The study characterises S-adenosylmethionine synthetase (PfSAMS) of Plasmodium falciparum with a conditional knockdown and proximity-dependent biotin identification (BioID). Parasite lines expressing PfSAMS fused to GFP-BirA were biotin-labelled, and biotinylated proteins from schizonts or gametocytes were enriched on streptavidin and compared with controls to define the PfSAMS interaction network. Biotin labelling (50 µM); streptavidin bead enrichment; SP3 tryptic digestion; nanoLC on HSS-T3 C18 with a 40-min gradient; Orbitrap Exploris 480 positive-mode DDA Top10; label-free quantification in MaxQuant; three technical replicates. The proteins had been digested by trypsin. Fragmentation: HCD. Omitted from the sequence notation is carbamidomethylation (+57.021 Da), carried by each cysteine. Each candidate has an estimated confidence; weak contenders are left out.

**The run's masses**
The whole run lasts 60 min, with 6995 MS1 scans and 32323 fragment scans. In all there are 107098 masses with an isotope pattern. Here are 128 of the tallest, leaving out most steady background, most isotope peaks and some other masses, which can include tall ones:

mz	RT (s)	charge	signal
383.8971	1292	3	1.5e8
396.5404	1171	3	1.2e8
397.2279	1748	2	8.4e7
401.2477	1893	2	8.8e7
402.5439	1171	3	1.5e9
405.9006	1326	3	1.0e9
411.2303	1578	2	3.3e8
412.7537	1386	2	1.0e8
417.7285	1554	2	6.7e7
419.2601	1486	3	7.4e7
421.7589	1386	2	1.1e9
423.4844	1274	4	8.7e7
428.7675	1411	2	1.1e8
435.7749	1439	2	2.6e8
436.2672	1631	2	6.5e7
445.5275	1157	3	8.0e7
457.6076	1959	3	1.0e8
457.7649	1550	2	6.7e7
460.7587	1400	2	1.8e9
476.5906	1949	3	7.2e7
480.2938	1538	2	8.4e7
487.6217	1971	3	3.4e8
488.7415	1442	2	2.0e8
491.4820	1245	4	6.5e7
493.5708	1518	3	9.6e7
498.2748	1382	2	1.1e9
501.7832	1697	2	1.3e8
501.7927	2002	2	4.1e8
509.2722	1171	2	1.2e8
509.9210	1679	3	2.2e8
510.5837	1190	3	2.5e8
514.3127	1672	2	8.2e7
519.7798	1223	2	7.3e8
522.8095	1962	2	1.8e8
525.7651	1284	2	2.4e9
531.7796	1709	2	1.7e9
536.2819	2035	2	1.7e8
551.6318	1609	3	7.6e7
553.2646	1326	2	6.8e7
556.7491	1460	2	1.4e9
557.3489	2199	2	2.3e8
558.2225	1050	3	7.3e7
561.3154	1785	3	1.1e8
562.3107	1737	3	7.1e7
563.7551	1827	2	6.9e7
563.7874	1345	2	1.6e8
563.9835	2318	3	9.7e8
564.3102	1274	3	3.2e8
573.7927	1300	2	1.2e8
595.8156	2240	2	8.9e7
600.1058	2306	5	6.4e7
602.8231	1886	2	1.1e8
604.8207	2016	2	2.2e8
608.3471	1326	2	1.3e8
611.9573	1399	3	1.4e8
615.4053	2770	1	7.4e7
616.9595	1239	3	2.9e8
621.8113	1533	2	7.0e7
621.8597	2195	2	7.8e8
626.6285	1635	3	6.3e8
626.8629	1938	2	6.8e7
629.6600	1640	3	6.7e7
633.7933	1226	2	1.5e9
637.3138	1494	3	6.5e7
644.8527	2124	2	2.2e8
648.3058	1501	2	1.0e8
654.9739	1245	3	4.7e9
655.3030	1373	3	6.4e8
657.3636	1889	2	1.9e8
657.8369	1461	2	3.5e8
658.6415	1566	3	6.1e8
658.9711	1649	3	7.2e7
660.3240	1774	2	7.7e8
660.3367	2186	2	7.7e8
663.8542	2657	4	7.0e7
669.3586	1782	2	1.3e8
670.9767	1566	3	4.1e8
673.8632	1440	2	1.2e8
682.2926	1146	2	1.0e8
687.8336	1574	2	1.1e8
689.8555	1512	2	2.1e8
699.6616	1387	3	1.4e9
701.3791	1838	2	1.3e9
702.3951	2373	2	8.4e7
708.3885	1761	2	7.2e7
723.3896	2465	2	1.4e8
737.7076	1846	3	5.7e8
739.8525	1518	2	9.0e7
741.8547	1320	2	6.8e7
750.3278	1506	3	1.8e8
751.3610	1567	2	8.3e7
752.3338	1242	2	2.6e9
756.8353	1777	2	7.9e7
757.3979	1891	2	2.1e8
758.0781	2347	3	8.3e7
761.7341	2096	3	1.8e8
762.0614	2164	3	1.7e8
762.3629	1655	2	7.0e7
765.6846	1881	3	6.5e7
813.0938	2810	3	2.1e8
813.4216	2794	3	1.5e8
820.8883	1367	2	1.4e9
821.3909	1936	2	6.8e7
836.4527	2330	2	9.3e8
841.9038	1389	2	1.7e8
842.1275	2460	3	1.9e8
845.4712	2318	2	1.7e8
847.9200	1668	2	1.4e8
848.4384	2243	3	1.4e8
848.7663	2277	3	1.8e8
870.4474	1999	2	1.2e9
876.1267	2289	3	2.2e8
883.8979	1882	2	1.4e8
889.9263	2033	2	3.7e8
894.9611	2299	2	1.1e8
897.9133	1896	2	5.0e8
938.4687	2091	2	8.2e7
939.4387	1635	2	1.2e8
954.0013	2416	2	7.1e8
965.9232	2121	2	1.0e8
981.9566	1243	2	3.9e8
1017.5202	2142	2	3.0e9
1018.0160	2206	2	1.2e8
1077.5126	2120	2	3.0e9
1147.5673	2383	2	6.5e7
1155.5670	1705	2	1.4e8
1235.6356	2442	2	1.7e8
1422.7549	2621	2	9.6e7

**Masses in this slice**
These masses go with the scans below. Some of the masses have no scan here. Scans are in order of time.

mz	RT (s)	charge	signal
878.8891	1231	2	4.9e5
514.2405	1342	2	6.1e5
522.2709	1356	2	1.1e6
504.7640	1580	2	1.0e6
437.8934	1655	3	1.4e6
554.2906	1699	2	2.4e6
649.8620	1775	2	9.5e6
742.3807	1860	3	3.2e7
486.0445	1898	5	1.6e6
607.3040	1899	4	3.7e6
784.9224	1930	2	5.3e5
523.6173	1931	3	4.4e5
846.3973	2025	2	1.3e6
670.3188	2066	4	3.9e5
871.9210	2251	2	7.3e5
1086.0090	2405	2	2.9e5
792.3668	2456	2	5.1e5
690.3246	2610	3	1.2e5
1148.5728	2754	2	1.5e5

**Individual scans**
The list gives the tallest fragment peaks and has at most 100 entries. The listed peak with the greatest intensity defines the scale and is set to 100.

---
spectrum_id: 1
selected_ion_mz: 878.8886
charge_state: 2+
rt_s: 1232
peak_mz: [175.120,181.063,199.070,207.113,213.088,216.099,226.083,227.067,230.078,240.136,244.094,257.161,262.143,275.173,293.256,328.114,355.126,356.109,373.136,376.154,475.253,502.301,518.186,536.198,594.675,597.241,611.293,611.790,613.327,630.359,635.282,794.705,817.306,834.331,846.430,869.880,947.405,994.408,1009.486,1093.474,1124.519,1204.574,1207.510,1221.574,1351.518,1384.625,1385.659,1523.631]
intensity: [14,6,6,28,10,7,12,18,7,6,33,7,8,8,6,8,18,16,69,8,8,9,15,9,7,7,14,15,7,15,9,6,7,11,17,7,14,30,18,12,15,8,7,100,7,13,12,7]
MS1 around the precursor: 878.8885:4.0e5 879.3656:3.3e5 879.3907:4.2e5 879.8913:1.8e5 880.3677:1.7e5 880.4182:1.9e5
Peak identities: 213.088 -> int PD; 216.099 -> a2; 226.083 -> b2-H2O; 227.067 -> b2-NH3; 244.094 -> b2; 257.161 -> y2-H2O; 275.173 -> y2; 355.126 -> b3-H2O; 356.109 -> b3-NH3; 373.136 -> b3; 502.301 -> y4; 518.186 -> b4-H2O; 536.198 -> b4; 611.293 -> y10 2+; 611.790 -> y10 2+ isotope; 613.327 -> y5-NH3; 630.359 -> y5; 846.430 -> y7; 869.880 -> precursor-H2O 2+; 1009.486 -> y8; 1124.519 -> y9; 1221.574 -> y10; 1351.518 -> b11-H2O; 1384.625 -> y11
Peptide candidates:
* QDEYPDYTDQNIQK [high]

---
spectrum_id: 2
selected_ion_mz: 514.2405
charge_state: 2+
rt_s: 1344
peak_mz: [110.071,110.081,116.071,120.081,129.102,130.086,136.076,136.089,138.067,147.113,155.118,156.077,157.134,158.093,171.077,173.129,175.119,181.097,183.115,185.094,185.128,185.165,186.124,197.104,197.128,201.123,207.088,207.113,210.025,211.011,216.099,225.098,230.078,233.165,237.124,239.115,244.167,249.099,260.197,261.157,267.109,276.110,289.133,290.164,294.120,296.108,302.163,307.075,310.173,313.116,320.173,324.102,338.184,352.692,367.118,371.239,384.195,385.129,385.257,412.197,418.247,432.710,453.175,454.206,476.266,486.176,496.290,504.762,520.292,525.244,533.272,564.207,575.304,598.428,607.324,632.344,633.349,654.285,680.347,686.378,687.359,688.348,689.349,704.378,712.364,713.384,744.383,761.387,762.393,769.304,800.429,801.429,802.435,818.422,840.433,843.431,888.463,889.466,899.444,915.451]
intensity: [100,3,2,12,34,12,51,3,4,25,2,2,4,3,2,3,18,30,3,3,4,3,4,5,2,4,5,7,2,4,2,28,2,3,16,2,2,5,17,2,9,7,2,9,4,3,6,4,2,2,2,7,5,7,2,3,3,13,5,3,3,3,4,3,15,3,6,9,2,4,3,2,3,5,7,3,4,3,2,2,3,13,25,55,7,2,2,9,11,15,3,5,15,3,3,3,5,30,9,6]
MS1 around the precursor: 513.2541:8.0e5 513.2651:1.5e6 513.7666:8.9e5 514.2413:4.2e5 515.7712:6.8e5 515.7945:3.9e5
Peak identities: 136.076 -> imm. Y; 158.093 -> y1-NH3; 175.119 -> y1; 289.133 -> y2-NH3; 296.108 -> a2; 324.102 -> b2; 352.692 -> y6 2+; 432.710 -> y7 2+; 520.292 -> y4; 607.324 -> y5; 704.378 -> y6
Peptide candidates:
* YCPSITMR [high]
Another precursor seems to contribute: HSLPDGLMR, 2+, precursor 513.27. Ions: 225.098 -> b2; 338.184 -> b3; 476.266 -> y4; 688.348 -> y6; 801.429 -> y7; 888.463 -> y8

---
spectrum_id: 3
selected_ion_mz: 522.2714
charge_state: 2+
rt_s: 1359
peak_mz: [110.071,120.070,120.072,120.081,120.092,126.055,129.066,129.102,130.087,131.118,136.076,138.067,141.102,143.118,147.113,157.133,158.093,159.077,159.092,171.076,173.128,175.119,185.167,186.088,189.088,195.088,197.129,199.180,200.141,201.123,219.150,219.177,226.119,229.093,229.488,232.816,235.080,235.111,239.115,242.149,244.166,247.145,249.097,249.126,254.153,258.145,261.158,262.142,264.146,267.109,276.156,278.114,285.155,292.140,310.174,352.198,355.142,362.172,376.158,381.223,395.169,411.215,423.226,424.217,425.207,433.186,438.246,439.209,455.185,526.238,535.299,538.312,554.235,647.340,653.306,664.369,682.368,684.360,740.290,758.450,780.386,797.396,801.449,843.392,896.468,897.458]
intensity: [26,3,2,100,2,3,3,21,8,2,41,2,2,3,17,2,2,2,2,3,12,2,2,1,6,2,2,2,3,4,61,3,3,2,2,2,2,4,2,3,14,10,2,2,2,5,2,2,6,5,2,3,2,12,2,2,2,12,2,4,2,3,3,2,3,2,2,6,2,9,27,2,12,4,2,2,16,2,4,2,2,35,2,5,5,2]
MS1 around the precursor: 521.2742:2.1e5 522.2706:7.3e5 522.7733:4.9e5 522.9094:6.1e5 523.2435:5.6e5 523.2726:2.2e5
Peak identities: 110.071 -> imm. H; 120.081 -> imm. F; 129.102 -> y1-H2O; 130.087 -> y1-NH3; 147.113 -> y1; 195.088 -> int GH; 219.150 -> a2; 244.166 -> y2; 247.145 -> b2; 292.140 -> int PGH; 362.172 -> b3; 381.223 -> y3; 438.246 -> y4; 439.209 -> int FPGH; 535.299 -> y5; 682.368 -> y6; 797.396 -> y7; 896.468 -> y8
Peptide candidates:
* FVDFPGHPK [high]

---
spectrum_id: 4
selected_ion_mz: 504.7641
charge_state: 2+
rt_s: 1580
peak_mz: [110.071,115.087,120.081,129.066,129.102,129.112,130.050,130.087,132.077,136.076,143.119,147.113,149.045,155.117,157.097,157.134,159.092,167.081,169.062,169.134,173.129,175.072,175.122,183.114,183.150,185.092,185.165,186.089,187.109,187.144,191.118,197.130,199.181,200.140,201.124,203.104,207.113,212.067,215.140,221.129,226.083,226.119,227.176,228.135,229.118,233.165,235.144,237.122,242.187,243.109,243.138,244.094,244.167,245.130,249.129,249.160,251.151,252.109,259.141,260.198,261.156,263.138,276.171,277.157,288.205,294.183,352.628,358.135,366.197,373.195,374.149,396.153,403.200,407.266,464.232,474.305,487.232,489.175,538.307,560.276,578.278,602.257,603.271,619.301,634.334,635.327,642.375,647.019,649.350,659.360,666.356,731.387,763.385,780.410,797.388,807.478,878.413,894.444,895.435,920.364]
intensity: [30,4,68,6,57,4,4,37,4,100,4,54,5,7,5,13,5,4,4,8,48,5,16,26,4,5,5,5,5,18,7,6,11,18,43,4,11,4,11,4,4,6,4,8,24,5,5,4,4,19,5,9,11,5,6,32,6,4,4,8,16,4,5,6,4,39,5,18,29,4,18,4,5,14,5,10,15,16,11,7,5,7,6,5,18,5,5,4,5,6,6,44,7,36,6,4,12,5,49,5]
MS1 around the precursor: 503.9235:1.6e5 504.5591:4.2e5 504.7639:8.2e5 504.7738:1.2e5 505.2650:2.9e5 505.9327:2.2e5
Peak identities: 120.081 -> imm. F; 129.102 -> y1-H2O; 130.087 -> y1-NH3; 147.113 -> y1; 201.124 -> a2; 229.118 -> b2; 276.171 -> y2-H2O; 277.157 -> y2-NH3; 294.183 -> y2; 358.135 -> int DNQ; 374.149 -> int NQM; 407.266 -> y3; 487.232 -> int NQMI; 489.175 -> int DNQM; 538.307 -> y4; 602.257 -> b5; 763.385 -> y6-NH3; 780.410 -> y6; 878.413 -> y7-NH3; 895.435 -> y7
Peptide candidates:
* LDNQMIFK [high]

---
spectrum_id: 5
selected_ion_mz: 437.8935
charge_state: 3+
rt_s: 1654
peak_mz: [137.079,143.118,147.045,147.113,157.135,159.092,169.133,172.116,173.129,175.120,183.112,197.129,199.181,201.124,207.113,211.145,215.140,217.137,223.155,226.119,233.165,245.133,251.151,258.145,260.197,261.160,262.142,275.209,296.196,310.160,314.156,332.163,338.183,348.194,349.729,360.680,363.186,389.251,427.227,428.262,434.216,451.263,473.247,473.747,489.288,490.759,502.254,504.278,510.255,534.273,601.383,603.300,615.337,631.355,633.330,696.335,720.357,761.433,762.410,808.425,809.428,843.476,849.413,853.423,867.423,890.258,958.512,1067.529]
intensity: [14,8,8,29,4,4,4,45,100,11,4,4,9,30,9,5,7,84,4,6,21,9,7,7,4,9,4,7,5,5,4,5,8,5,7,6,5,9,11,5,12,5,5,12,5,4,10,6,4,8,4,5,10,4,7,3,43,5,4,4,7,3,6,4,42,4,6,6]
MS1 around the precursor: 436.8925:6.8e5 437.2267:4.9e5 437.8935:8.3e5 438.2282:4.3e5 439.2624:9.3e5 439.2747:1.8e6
Peak identities: 147.113 -> y1; 217.137 -> a2; 245.133 -> b2; 275.209 -> y2; 314.156 -> b3-H2O; 332.163 -> b3; 348.194 -> int SLF; 360.680 -> y6 2+; 389.251 -> y3; 434.216 -> y7 2+; 490.759 -> y8 2+; 504.278 -> y4; 534.273 -> y9 2+; 633.330 -> y5; 720.357 -> y6; 849.413 -> y7-H2O; 867.423 -> y7; 1067.529 -> y9
Peptide candidates:
* MISLFSEDNKK [high]

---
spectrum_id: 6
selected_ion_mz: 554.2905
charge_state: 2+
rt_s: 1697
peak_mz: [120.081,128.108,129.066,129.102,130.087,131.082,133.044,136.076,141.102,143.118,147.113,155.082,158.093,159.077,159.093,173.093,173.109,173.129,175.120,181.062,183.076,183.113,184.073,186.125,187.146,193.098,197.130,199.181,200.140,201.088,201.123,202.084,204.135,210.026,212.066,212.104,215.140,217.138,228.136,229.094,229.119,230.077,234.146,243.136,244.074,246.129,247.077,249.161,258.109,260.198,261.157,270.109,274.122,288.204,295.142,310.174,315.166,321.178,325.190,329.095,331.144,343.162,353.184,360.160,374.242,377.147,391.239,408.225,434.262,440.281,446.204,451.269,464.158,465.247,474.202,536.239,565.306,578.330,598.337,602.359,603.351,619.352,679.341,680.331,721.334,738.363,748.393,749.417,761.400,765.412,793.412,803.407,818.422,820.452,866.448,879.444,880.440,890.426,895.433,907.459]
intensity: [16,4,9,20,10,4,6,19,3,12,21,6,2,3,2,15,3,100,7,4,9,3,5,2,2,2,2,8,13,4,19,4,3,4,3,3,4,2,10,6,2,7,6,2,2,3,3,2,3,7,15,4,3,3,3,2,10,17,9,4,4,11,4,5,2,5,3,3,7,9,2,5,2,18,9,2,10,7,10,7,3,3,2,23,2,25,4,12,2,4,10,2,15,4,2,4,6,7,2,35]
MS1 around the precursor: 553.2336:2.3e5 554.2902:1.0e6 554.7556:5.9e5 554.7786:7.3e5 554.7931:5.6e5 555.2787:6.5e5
Peak identities: 129.102 -> y1-H2O; 130.087 -> y1-NH3; 147.113 -> y1; 173.129 -> a2; 183.113 -> b2-H2O; 201.123 -> b2; 234.146 -> y2; 315.166 -> b3; 321.178 -> y3; 343.162 -> int NID; 360.160 -> int IDM; 434.262 -> y4; 474.202 -> int NIDM; 565.306 -> y5; 680.331 -> y6; 793.412 -> y7; 890.426 -> y8-NH3; 907.459 -> y8
Peptide candidates:
* SINIDMISSK [high]
Another precursor seems to contribute: EAGICIGFGGK, 2+, precursor 554.78. Ions: 201.088 -> b2; 204.135 -> y2; 258.109 -> b3; 261.157 -> y3; 408.225 -> y4; 465.247 -> y5; 578.330 -> y6; 738.363 -> y7

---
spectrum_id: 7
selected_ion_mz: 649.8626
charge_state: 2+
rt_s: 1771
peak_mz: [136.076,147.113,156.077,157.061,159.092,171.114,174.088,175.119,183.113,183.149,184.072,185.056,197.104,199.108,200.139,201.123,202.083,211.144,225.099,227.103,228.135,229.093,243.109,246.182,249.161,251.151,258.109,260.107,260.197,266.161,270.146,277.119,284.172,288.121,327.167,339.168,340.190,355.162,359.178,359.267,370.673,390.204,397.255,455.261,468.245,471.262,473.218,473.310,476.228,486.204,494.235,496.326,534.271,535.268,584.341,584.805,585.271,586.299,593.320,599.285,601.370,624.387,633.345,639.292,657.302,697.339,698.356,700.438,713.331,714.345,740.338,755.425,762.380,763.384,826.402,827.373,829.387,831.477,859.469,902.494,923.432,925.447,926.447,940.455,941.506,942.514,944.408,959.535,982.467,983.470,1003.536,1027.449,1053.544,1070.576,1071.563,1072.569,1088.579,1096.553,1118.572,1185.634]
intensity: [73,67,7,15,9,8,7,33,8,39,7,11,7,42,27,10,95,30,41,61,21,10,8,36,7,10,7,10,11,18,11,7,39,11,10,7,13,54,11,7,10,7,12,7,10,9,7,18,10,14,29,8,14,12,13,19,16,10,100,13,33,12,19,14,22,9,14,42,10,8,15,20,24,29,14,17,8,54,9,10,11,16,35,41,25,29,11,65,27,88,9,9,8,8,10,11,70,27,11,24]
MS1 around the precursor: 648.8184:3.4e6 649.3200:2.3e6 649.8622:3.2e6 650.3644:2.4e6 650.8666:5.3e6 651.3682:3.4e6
Peak identities: 147.113 -> y1; 183.149 -> a2; 211.144 -> b2; 246.182 -> y2; 340.190 -> b3; 355.162 -> int PEQ; 359.178 -> int QMV; 359.267 -> y3; 455.261 -> int VQNI; 468.245 -> b4; 473.218 -> int MVQN; 473.310 -> y4; 486.204 -> int PEQM; 584.341 -> y5-NH3; 584.805 -> y10-NH3 2+; 585.271 -> int PEQMV; 593.320 -> y10 2+; 599.285 -> b5; 601.370 -> y5; 698.356 -> b6; 700.438 -> y6; 713.331 -> int PEQMVQ; 831.477 -> y7; 923.432 -> b8-NH3; 940.455 -> b8; 942.514 -> y8-NH3; 959.535 -> y8; 1053.544 -> b9; 1070.576 -> y9-H2O; 1071.563 -> y9-NH3; 1072.569 -> y9-NH3 isotope; 1088.579 -> y9; 1185.634 -> y10
Peptide candidates:
* LPEQMVQNIVK [high]
Another precursor seems to contribute: HSPTAYTADTFMQVIHK, 3+, precursor 649.65. Ions: 225.099 -> b2; 284.172 -> y2; 397.255 -> y3; 494.235 -> b5; 496.326 -> y4; 624.387 -> y5; 657.302 -> b6; 755.425 -> y6; 829.387 -> b8; 902.494 -> y7; 944.408 -> b9; 1003.536 -> y8; 1118.572 -> y9

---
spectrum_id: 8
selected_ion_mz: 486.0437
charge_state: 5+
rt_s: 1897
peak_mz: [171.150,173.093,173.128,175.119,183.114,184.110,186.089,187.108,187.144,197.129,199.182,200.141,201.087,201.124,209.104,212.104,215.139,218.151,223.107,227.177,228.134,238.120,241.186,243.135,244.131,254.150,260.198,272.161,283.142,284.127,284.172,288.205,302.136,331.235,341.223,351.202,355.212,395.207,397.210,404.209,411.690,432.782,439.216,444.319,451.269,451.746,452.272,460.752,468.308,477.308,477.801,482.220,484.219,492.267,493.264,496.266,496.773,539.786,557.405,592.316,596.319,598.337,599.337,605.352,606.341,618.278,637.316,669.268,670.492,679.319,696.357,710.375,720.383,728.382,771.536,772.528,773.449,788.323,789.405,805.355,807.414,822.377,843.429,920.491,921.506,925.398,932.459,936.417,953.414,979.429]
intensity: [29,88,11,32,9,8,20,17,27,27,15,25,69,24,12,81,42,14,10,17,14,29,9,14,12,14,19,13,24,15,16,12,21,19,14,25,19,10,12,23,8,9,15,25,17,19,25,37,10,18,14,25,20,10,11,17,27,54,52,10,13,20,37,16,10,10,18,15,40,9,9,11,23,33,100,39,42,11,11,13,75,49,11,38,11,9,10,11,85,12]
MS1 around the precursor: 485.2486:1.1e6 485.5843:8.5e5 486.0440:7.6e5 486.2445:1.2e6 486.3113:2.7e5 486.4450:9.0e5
Peak identities: 186.089 -> b2; 238.120 -> b5-H2O 2+; 254.150 -> int ALS-H2O; 272.161 -> int ALS; 283.142 -> int PNA; 284.172 -> y2; 355.212 -> y3; 395.207 -> y7-H2O 2+; 404.209 -> y7 2+; 411.690 -> b8 2+; 451.746 -> y8-H2O 2+; 460.752 -> y8 2+; 492.267 -> y4; 496.266 -> y9 2+; 539.786 -> y10 2+; 592.316 -> b6; 596.319 -> y11 2+; 605.352 -> y5; 618.278 -> b12 2+; 720.383 -> y6; 728.382 -> y14-H2O 2+; 789.405 -> y7-H2O; 805.355 -> b8-NH3; 807.414 -> y7; 822.377 -> b8; 920.491 -> y8; 953.414 -> b9
Peptide candidates:
* NAVAHVDDMPNALSALSDLHAHK [high]

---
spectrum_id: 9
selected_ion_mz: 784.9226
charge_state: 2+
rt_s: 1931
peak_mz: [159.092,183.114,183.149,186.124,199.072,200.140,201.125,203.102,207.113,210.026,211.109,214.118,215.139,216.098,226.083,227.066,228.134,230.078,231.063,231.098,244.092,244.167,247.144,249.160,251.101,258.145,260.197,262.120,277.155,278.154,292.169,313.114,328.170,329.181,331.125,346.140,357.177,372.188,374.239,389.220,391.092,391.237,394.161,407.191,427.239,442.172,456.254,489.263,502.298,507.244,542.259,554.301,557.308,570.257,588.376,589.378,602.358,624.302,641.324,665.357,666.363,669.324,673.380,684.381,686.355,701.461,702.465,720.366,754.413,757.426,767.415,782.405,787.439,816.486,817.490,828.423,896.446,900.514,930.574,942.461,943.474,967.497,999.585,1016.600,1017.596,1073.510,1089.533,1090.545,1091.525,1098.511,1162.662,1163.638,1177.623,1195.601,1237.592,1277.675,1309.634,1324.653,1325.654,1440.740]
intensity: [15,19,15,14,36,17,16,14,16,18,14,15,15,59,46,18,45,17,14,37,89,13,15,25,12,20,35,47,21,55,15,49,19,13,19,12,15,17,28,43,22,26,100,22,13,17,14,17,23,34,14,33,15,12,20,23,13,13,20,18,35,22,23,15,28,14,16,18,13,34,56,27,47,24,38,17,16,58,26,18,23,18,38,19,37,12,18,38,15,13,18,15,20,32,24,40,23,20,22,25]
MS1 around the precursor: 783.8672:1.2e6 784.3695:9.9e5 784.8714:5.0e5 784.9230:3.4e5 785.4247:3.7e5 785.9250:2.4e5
Peak identities: 260.197 -> y2; 292.169 -> b2; 374.239 -> y3; 407.191 -> b3; 489.263 -> y4; 542.259 -> a4; 570.257 -> b4; 602.358 -> y5; 669.324 -> b5; 673.380 -> y6; 754.413 -> a6; 782.405 -> b6; 787.439 -> y7; 896.446 -> b7; 900.514 -> y8; 967.497 -> b8; 999.585 -> y9; 1162.662 -> y10; 1195.601 -> b10; 1277.675 -> y11; 1309.634 -> b11; 1440.740 -> y12
Peptide candidates:
* KYDYVINALDNIK [high]
Another precursor seems to contribute: NESFFNYYINQK, 2+, precursor 783.87. Ions: 244.092 -> b2; 331.125 -> b3; 502.298 -> y4; 828.423 -> y6; 1089.533 -> y8

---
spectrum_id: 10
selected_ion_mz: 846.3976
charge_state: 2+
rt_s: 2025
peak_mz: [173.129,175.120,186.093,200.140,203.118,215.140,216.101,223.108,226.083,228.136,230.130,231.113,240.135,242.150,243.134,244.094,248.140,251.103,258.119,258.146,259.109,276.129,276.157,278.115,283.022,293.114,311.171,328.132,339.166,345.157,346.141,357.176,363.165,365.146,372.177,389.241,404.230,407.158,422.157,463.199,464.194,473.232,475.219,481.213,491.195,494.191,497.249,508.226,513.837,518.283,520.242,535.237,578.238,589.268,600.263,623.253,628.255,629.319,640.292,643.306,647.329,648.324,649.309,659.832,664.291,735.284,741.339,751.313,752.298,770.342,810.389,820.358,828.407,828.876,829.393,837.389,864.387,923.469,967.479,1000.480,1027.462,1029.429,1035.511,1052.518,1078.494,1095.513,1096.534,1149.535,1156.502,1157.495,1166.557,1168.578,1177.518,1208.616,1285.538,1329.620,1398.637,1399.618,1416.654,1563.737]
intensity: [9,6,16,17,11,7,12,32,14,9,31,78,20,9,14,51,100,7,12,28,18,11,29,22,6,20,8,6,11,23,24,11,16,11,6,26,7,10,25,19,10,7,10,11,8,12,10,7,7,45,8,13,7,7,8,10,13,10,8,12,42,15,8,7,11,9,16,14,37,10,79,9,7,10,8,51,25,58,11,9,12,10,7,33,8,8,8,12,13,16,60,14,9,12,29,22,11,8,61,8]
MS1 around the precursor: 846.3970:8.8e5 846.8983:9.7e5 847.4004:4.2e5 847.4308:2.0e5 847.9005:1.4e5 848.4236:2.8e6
Peak identities: 215.140 -> int EL-CO; 223.108 -> int SY-CO; 226.083 -> int NE-H2O; 243.134 -> int EL; 244.094 -> int NE; 248.140 -> a2; 251.103 -> int SY; 258.119 -> b2-H2O; 258.146 -> y2-H2O; 259.109 -> b2-NH3; 276.157 -> y2; 278.115 -> int YN; 293.114 -> int YE; 339.166 -> int NEL-H2O; 345.157 -> b3-H2O; 346.141 -> b3-NH3; 357.176 -> int NEL; 363.165 -> b3; 365.146 -> int SYN; 372.177 -> int EEI; 389.241 -> y3; 407.158 -> int YNE; 422.157 -> int YEE; 494.191 -> int SYNE; 508.226 -> b4-H2O; 518.283 -> y4; 520.242 -> int YNEL; 535.237 -> int ELYE; 623.253 -> b5-NH3; 629.319 -> y5-H2O; 647.329 -> y5; 751.313 -> b6-H2O; 752.298 -> b6-NH3; 810.389 -> y6; 837.389 -> precursor-H2O 2+; 864.387 -> b7-H2O; 923.469 -> y7; 1027.462 -> b8-H2O; 1052.518 -> y8; 1149.535 -> y9-NH3; 1156.502 -> b9-H2O; 1157.495 -> b9-NH3; 1166.557 -> y9; 1285.538 -> b10-H2O; 1329.620 -> y10; 1398.637 -> b11-H2O; 1399.618 -> b11-NH3; 1416.654 -> b11; 1563.737 -> y12
Peptide candidates:
* QFSYNELYEEIEK [high]

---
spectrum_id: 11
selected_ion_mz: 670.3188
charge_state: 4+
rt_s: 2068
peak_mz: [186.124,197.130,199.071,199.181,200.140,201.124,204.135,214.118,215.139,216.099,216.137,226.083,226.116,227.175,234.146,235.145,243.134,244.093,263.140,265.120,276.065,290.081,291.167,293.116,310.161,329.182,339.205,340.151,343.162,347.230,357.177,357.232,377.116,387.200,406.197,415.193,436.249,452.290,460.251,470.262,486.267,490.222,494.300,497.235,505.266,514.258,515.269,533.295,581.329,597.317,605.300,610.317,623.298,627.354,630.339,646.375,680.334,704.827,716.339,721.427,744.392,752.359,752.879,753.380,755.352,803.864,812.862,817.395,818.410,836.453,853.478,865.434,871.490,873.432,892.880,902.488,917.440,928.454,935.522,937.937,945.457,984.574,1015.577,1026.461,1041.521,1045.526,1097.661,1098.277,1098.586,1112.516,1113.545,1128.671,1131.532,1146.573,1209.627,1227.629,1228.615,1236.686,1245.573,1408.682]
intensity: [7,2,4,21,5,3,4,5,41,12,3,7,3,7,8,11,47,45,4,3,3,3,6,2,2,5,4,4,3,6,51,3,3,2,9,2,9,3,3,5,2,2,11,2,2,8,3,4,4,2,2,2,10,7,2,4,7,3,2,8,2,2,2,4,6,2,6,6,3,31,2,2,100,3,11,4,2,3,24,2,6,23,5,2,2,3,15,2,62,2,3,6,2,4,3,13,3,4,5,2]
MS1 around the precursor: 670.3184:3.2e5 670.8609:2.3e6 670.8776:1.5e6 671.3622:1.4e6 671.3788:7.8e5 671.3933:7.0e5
Peak identities: 186.124 -> b2; 387.200 -> a4; 415.193 -> b4; 486.267 -> a5; 497.235 -> b5-NH3; 514.258 -> b5; 610.317 -> b6-NH3; 627.354 -> b6; 630.339 -> y10 2+; 752.879 -> y12 2+; 753.380 -> y12 2+ isotope; 755.352 -> y18 3+; 817.395 -> y13 2+; 937.937 -> y15-NH3 2+; 1026.461 -> y16 2+; 1045.526 -> y8; 1146.573 -> y9
Peptide candidates:
* KGDNVLCEEENMITHEYIENIK [fairly high]
Another precursor seems to contribute: IEYVDNIFLSK, 2+, precursor 670.86. Ions: 234.146 -> y2; 243.134 -> b2; 347.230 -> y3; 406.197 -> b3; 494.300 -> y4; 505.266 -> b4; 721.427 -> y6; 836.453 -> y7; 935.522 -> y8; 1098.586 -> y9; 1227.629 -> y10

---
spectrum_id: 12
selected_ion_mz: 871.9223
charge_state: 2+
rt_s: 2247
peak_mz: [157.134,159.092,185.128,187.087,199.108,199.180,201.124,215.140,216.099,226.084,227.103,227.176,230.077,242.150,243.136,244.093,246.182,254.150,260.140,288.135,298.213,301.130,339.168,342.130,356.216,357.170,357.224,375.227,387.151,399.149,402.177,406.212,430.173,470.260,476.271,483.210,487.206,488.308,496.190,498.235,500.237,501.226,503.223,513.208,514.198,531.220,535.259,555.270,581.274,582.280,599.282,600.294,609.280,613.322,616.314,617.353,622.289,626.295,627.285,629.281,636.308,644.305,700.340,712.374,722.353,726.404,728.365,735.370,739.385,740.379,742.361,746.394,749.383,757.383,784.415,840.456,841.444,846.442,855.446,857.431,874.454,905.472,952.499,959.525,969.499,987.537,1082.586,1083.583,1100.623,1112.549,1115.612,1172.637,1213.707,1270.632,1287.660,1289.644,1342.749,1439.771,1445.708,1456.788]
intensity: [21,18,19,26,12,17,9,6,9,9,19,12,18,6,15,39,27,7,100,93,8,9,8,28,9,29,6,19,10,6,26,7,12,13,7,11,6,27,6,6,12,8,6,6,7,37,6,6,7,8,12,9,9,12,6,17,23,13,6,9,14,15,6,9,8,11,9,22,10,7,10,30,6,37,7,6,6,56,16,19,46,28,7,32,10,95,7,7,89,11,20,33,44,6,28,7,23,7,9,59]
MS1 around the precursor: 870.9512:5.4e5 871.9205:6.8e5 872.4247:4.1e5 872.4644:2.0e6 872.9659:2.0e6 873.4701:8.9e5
Peak identities: 230.077 -> b2; 246.182 -> y2; 406.212 -> y3; 535.259 -> y4; 622.289 -> y5; 700.340 -> y13-NH3 2+; 735.370 -> y6; 757.383 -> y14 2+; 905.472 -> y8; 1115.612 -> y10; 1172.637 -> y11; 1270.632 -> y12-NH3; 1287.660 -> y12
Peptide candidates:
* DNPEDGPLGLLSECVK [fairly high]
Another precursor seems to contribute: TWNELLLQEEIEVK, 2+, precursor 872.47. Ions: 288.135 -> b2; 375.227 -> y3; 402.177 -> b3; 488.308 -> y4; 531.220 -> b4; 617.353 -> y5; 644.305 -> b5; 746.394 -> y6; 874.454 -> y7; 987.537 -> y8; 1100.623 -> y9; 1213.707 -> y10; 1342.749 -> y11; 1456.788 -> y12

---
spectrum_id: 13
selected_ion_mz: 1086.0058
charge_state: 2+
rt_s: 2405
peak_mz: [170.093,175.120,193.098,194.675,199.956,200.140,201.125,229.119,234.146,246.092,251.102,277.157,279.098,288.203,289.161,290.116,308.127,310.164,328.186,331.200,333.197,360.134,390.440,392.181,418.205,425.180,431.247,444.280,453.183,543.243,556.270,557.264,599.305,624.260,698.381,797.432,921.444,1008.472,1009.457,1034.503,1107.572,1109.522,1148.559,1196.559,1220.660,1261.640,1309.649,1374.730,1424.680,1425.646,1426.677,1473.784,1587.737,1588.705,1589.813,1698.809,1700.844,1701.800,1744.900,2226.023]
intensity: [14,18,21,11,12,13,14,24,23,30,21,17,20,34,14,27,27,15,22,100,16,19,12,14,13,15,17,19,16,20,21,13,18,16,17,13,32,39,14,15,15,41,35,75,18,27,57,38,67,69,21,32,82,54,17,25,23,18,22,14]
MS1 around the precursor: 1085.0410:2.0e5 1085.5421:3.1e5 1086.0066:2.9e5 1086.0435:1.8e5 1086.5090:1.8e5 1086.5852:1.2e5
Peak identities: 175.120 -> y1; 193.098 -> a2; 289.161 -> y2; 290.116 -> b3-H2O; 308.127 -> b3; 392.181 -> int LYD; 418.205 -> y3; 453.183 -> b4-H2O; 921.444 -> y7; 1008.472 -> y8; 1109.522 -> y9; 1196.559 -> y10; 1309.649 -> y11; 1424.680 -> y12; 1587.737 -> y13; 1700.844 -> y14
Peptide candidates:
* GYSYLYDLSTSFNELENR [high]
Another precursor seems to contribute: EVVVGDVVLINTGDSISADLR, 2+, precursor 1086.09. Ions: 229.119 -> b2; 288.203 -> y2; 328.186 -> b3; 599.305 -> b6; 1148.559 -> y11; 1261.640 -> y12; 1374.730 -> y13

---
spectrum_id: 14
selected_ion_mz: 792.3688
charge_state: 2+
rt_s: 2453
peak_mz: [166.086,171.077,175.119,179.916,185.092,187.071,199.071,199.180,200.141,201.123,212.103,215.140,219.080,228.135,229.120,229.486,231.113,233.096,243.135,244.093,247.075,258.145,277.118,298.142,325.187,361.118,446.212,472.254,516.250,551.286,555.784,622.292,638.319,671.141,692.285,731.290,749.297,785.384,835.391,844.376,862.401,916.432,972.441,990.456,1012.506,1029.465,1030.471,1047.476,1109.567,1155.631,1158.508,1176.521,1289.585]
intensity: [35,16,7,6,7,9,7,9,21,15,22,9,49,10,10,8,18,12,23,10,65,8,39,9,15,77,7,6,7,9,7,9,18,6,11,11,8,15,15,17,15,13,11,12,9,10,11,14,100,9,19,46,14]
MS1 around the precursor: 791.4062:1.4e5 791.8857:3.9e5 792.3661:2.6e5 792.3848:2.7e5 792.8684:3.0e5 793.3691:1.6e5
Peak identities: 166.086 -> y1; 233.096 -> a2; 277.118 -> y2-H2O; 692.285 -> b5; 731.290 -> b6-H2O; 749.297 -> b6; 844.376 -> b7-H2O; 862.401 -> b7; 972.441 -> b8-H2O; 990.456 -> b8; 1029.465 -> b9-H2O; 1030.471 -> b9-H2O isotope; 1047.476 -> b9; 1158.508 -> b10-H2O; 1176.521 -> b10; 1289.585 -> b11
Peptide candidates:
* EMFFHGLQGELEF [high]
Another precursor seems to contribute: DMNIPNIFSFEQK, 2+, precursor 791.89. Ions: 247.075 -> b2; 361.118 -> b3; 551.286 -> y4; 638.319 -> y5; 785.384 -> y6; 1012.506 -> y8; 1109.567 -> y9

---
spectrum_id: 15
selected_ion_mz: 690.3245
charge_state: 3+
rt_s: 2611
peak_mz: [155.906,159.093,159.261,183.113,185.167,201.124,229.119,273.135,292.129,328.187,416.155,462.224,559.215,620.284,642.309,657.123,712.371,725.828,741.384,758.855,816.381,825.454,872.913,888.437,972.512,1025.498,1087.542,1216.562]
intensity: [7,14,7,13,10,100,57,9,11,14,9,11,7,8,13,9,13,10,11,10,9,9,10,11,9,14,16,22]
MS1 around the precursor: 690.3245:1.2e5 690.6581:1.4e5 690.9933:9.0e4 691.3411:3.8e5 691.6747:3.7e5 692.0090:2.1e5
Peak identities: 159.093 -> y3-H2O 2+; 201.124 -> a2; 229.119 -> b2; 292.129 -> int YQ; 328.187 -> b3; 642.309 -> y6; 725.828 -> y12 2+; 741.384 -> y7; 888.437 -> y8; 1025.498 -> y9
Peptide candidates:
* LDVYQMMYHFVSGYTSK [fairly high]

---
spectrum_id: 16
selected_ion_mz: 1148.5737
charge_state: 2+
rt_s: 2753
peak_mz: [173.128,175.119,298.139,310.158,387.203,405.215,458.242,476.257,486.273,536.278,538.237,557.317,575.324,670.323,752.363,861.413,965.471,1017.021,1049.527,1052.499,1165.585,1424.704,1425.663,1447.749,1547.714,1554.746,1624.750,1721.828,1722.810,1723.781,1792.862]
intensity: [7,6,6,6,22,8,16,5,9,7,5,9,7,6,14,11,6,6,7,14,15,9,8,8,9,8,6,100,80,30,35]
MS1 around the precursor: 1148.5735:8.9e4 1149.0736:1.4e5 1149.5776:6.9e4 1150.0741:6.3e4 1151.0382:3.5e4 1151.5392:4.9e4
Peak identities: 175.119 -> y1; 298.139 -> int PAE; 387.203 -> b4-H2O; 405.215 -> b4; 486.273 -> b5-H2O; 536.278 -> y4; 557.317 -> b6-H2O; 575.324 -> b6; 670.323 -> int PAECVL; 752.363 -> y6; 861.413 -> y15 2+; 965.471 -> y8; 1052.499 -> y9; 1165.585 -> y10; 1424.704 -> y12; 1624.750 -> y14; 1721.828 -> y15; 1792.862 -> y16
Peptide candidates:
* FGVTVAPAECVLSNVSEVFDR [high]

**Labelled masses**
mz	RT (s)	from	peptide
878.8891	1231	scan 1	QDEYPDYTDQNIQK
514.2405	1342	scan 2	YCPSITMR
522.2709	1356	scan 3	FVDFPGHPK
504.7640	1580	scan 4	LDNQMIFK
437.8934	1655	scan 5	MISLFSEDNKK
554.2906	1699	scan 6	SINIDMISSK
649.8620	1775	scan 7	LPEQMVQNIVK
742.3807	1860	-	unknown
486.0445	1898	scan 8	NAVAHVDDMPNALSALSDLHAHK
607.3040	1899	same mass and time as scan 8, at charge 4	NAVAHVDDMPNALSALSDLHAHK
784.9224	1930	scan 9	KYDYVINALDNIK
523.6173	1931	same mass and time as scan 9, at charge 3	KYDYVINALDNIK
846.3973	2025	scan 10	QFSYNELYEEIEK
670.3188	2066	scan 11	KGDNVLCEEENMITHEYIENIK
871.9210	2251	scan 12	DNPEDGPLGLLSECVK
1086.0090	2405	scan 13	GYSYLYDLSTSFNELENR
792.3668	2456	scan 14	EMFFHGLQGELEF
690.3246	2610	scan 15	LDVYQMMYHFVSGYTSK
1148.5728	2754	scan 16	FGVTVAPAECVLSNVSEVFDR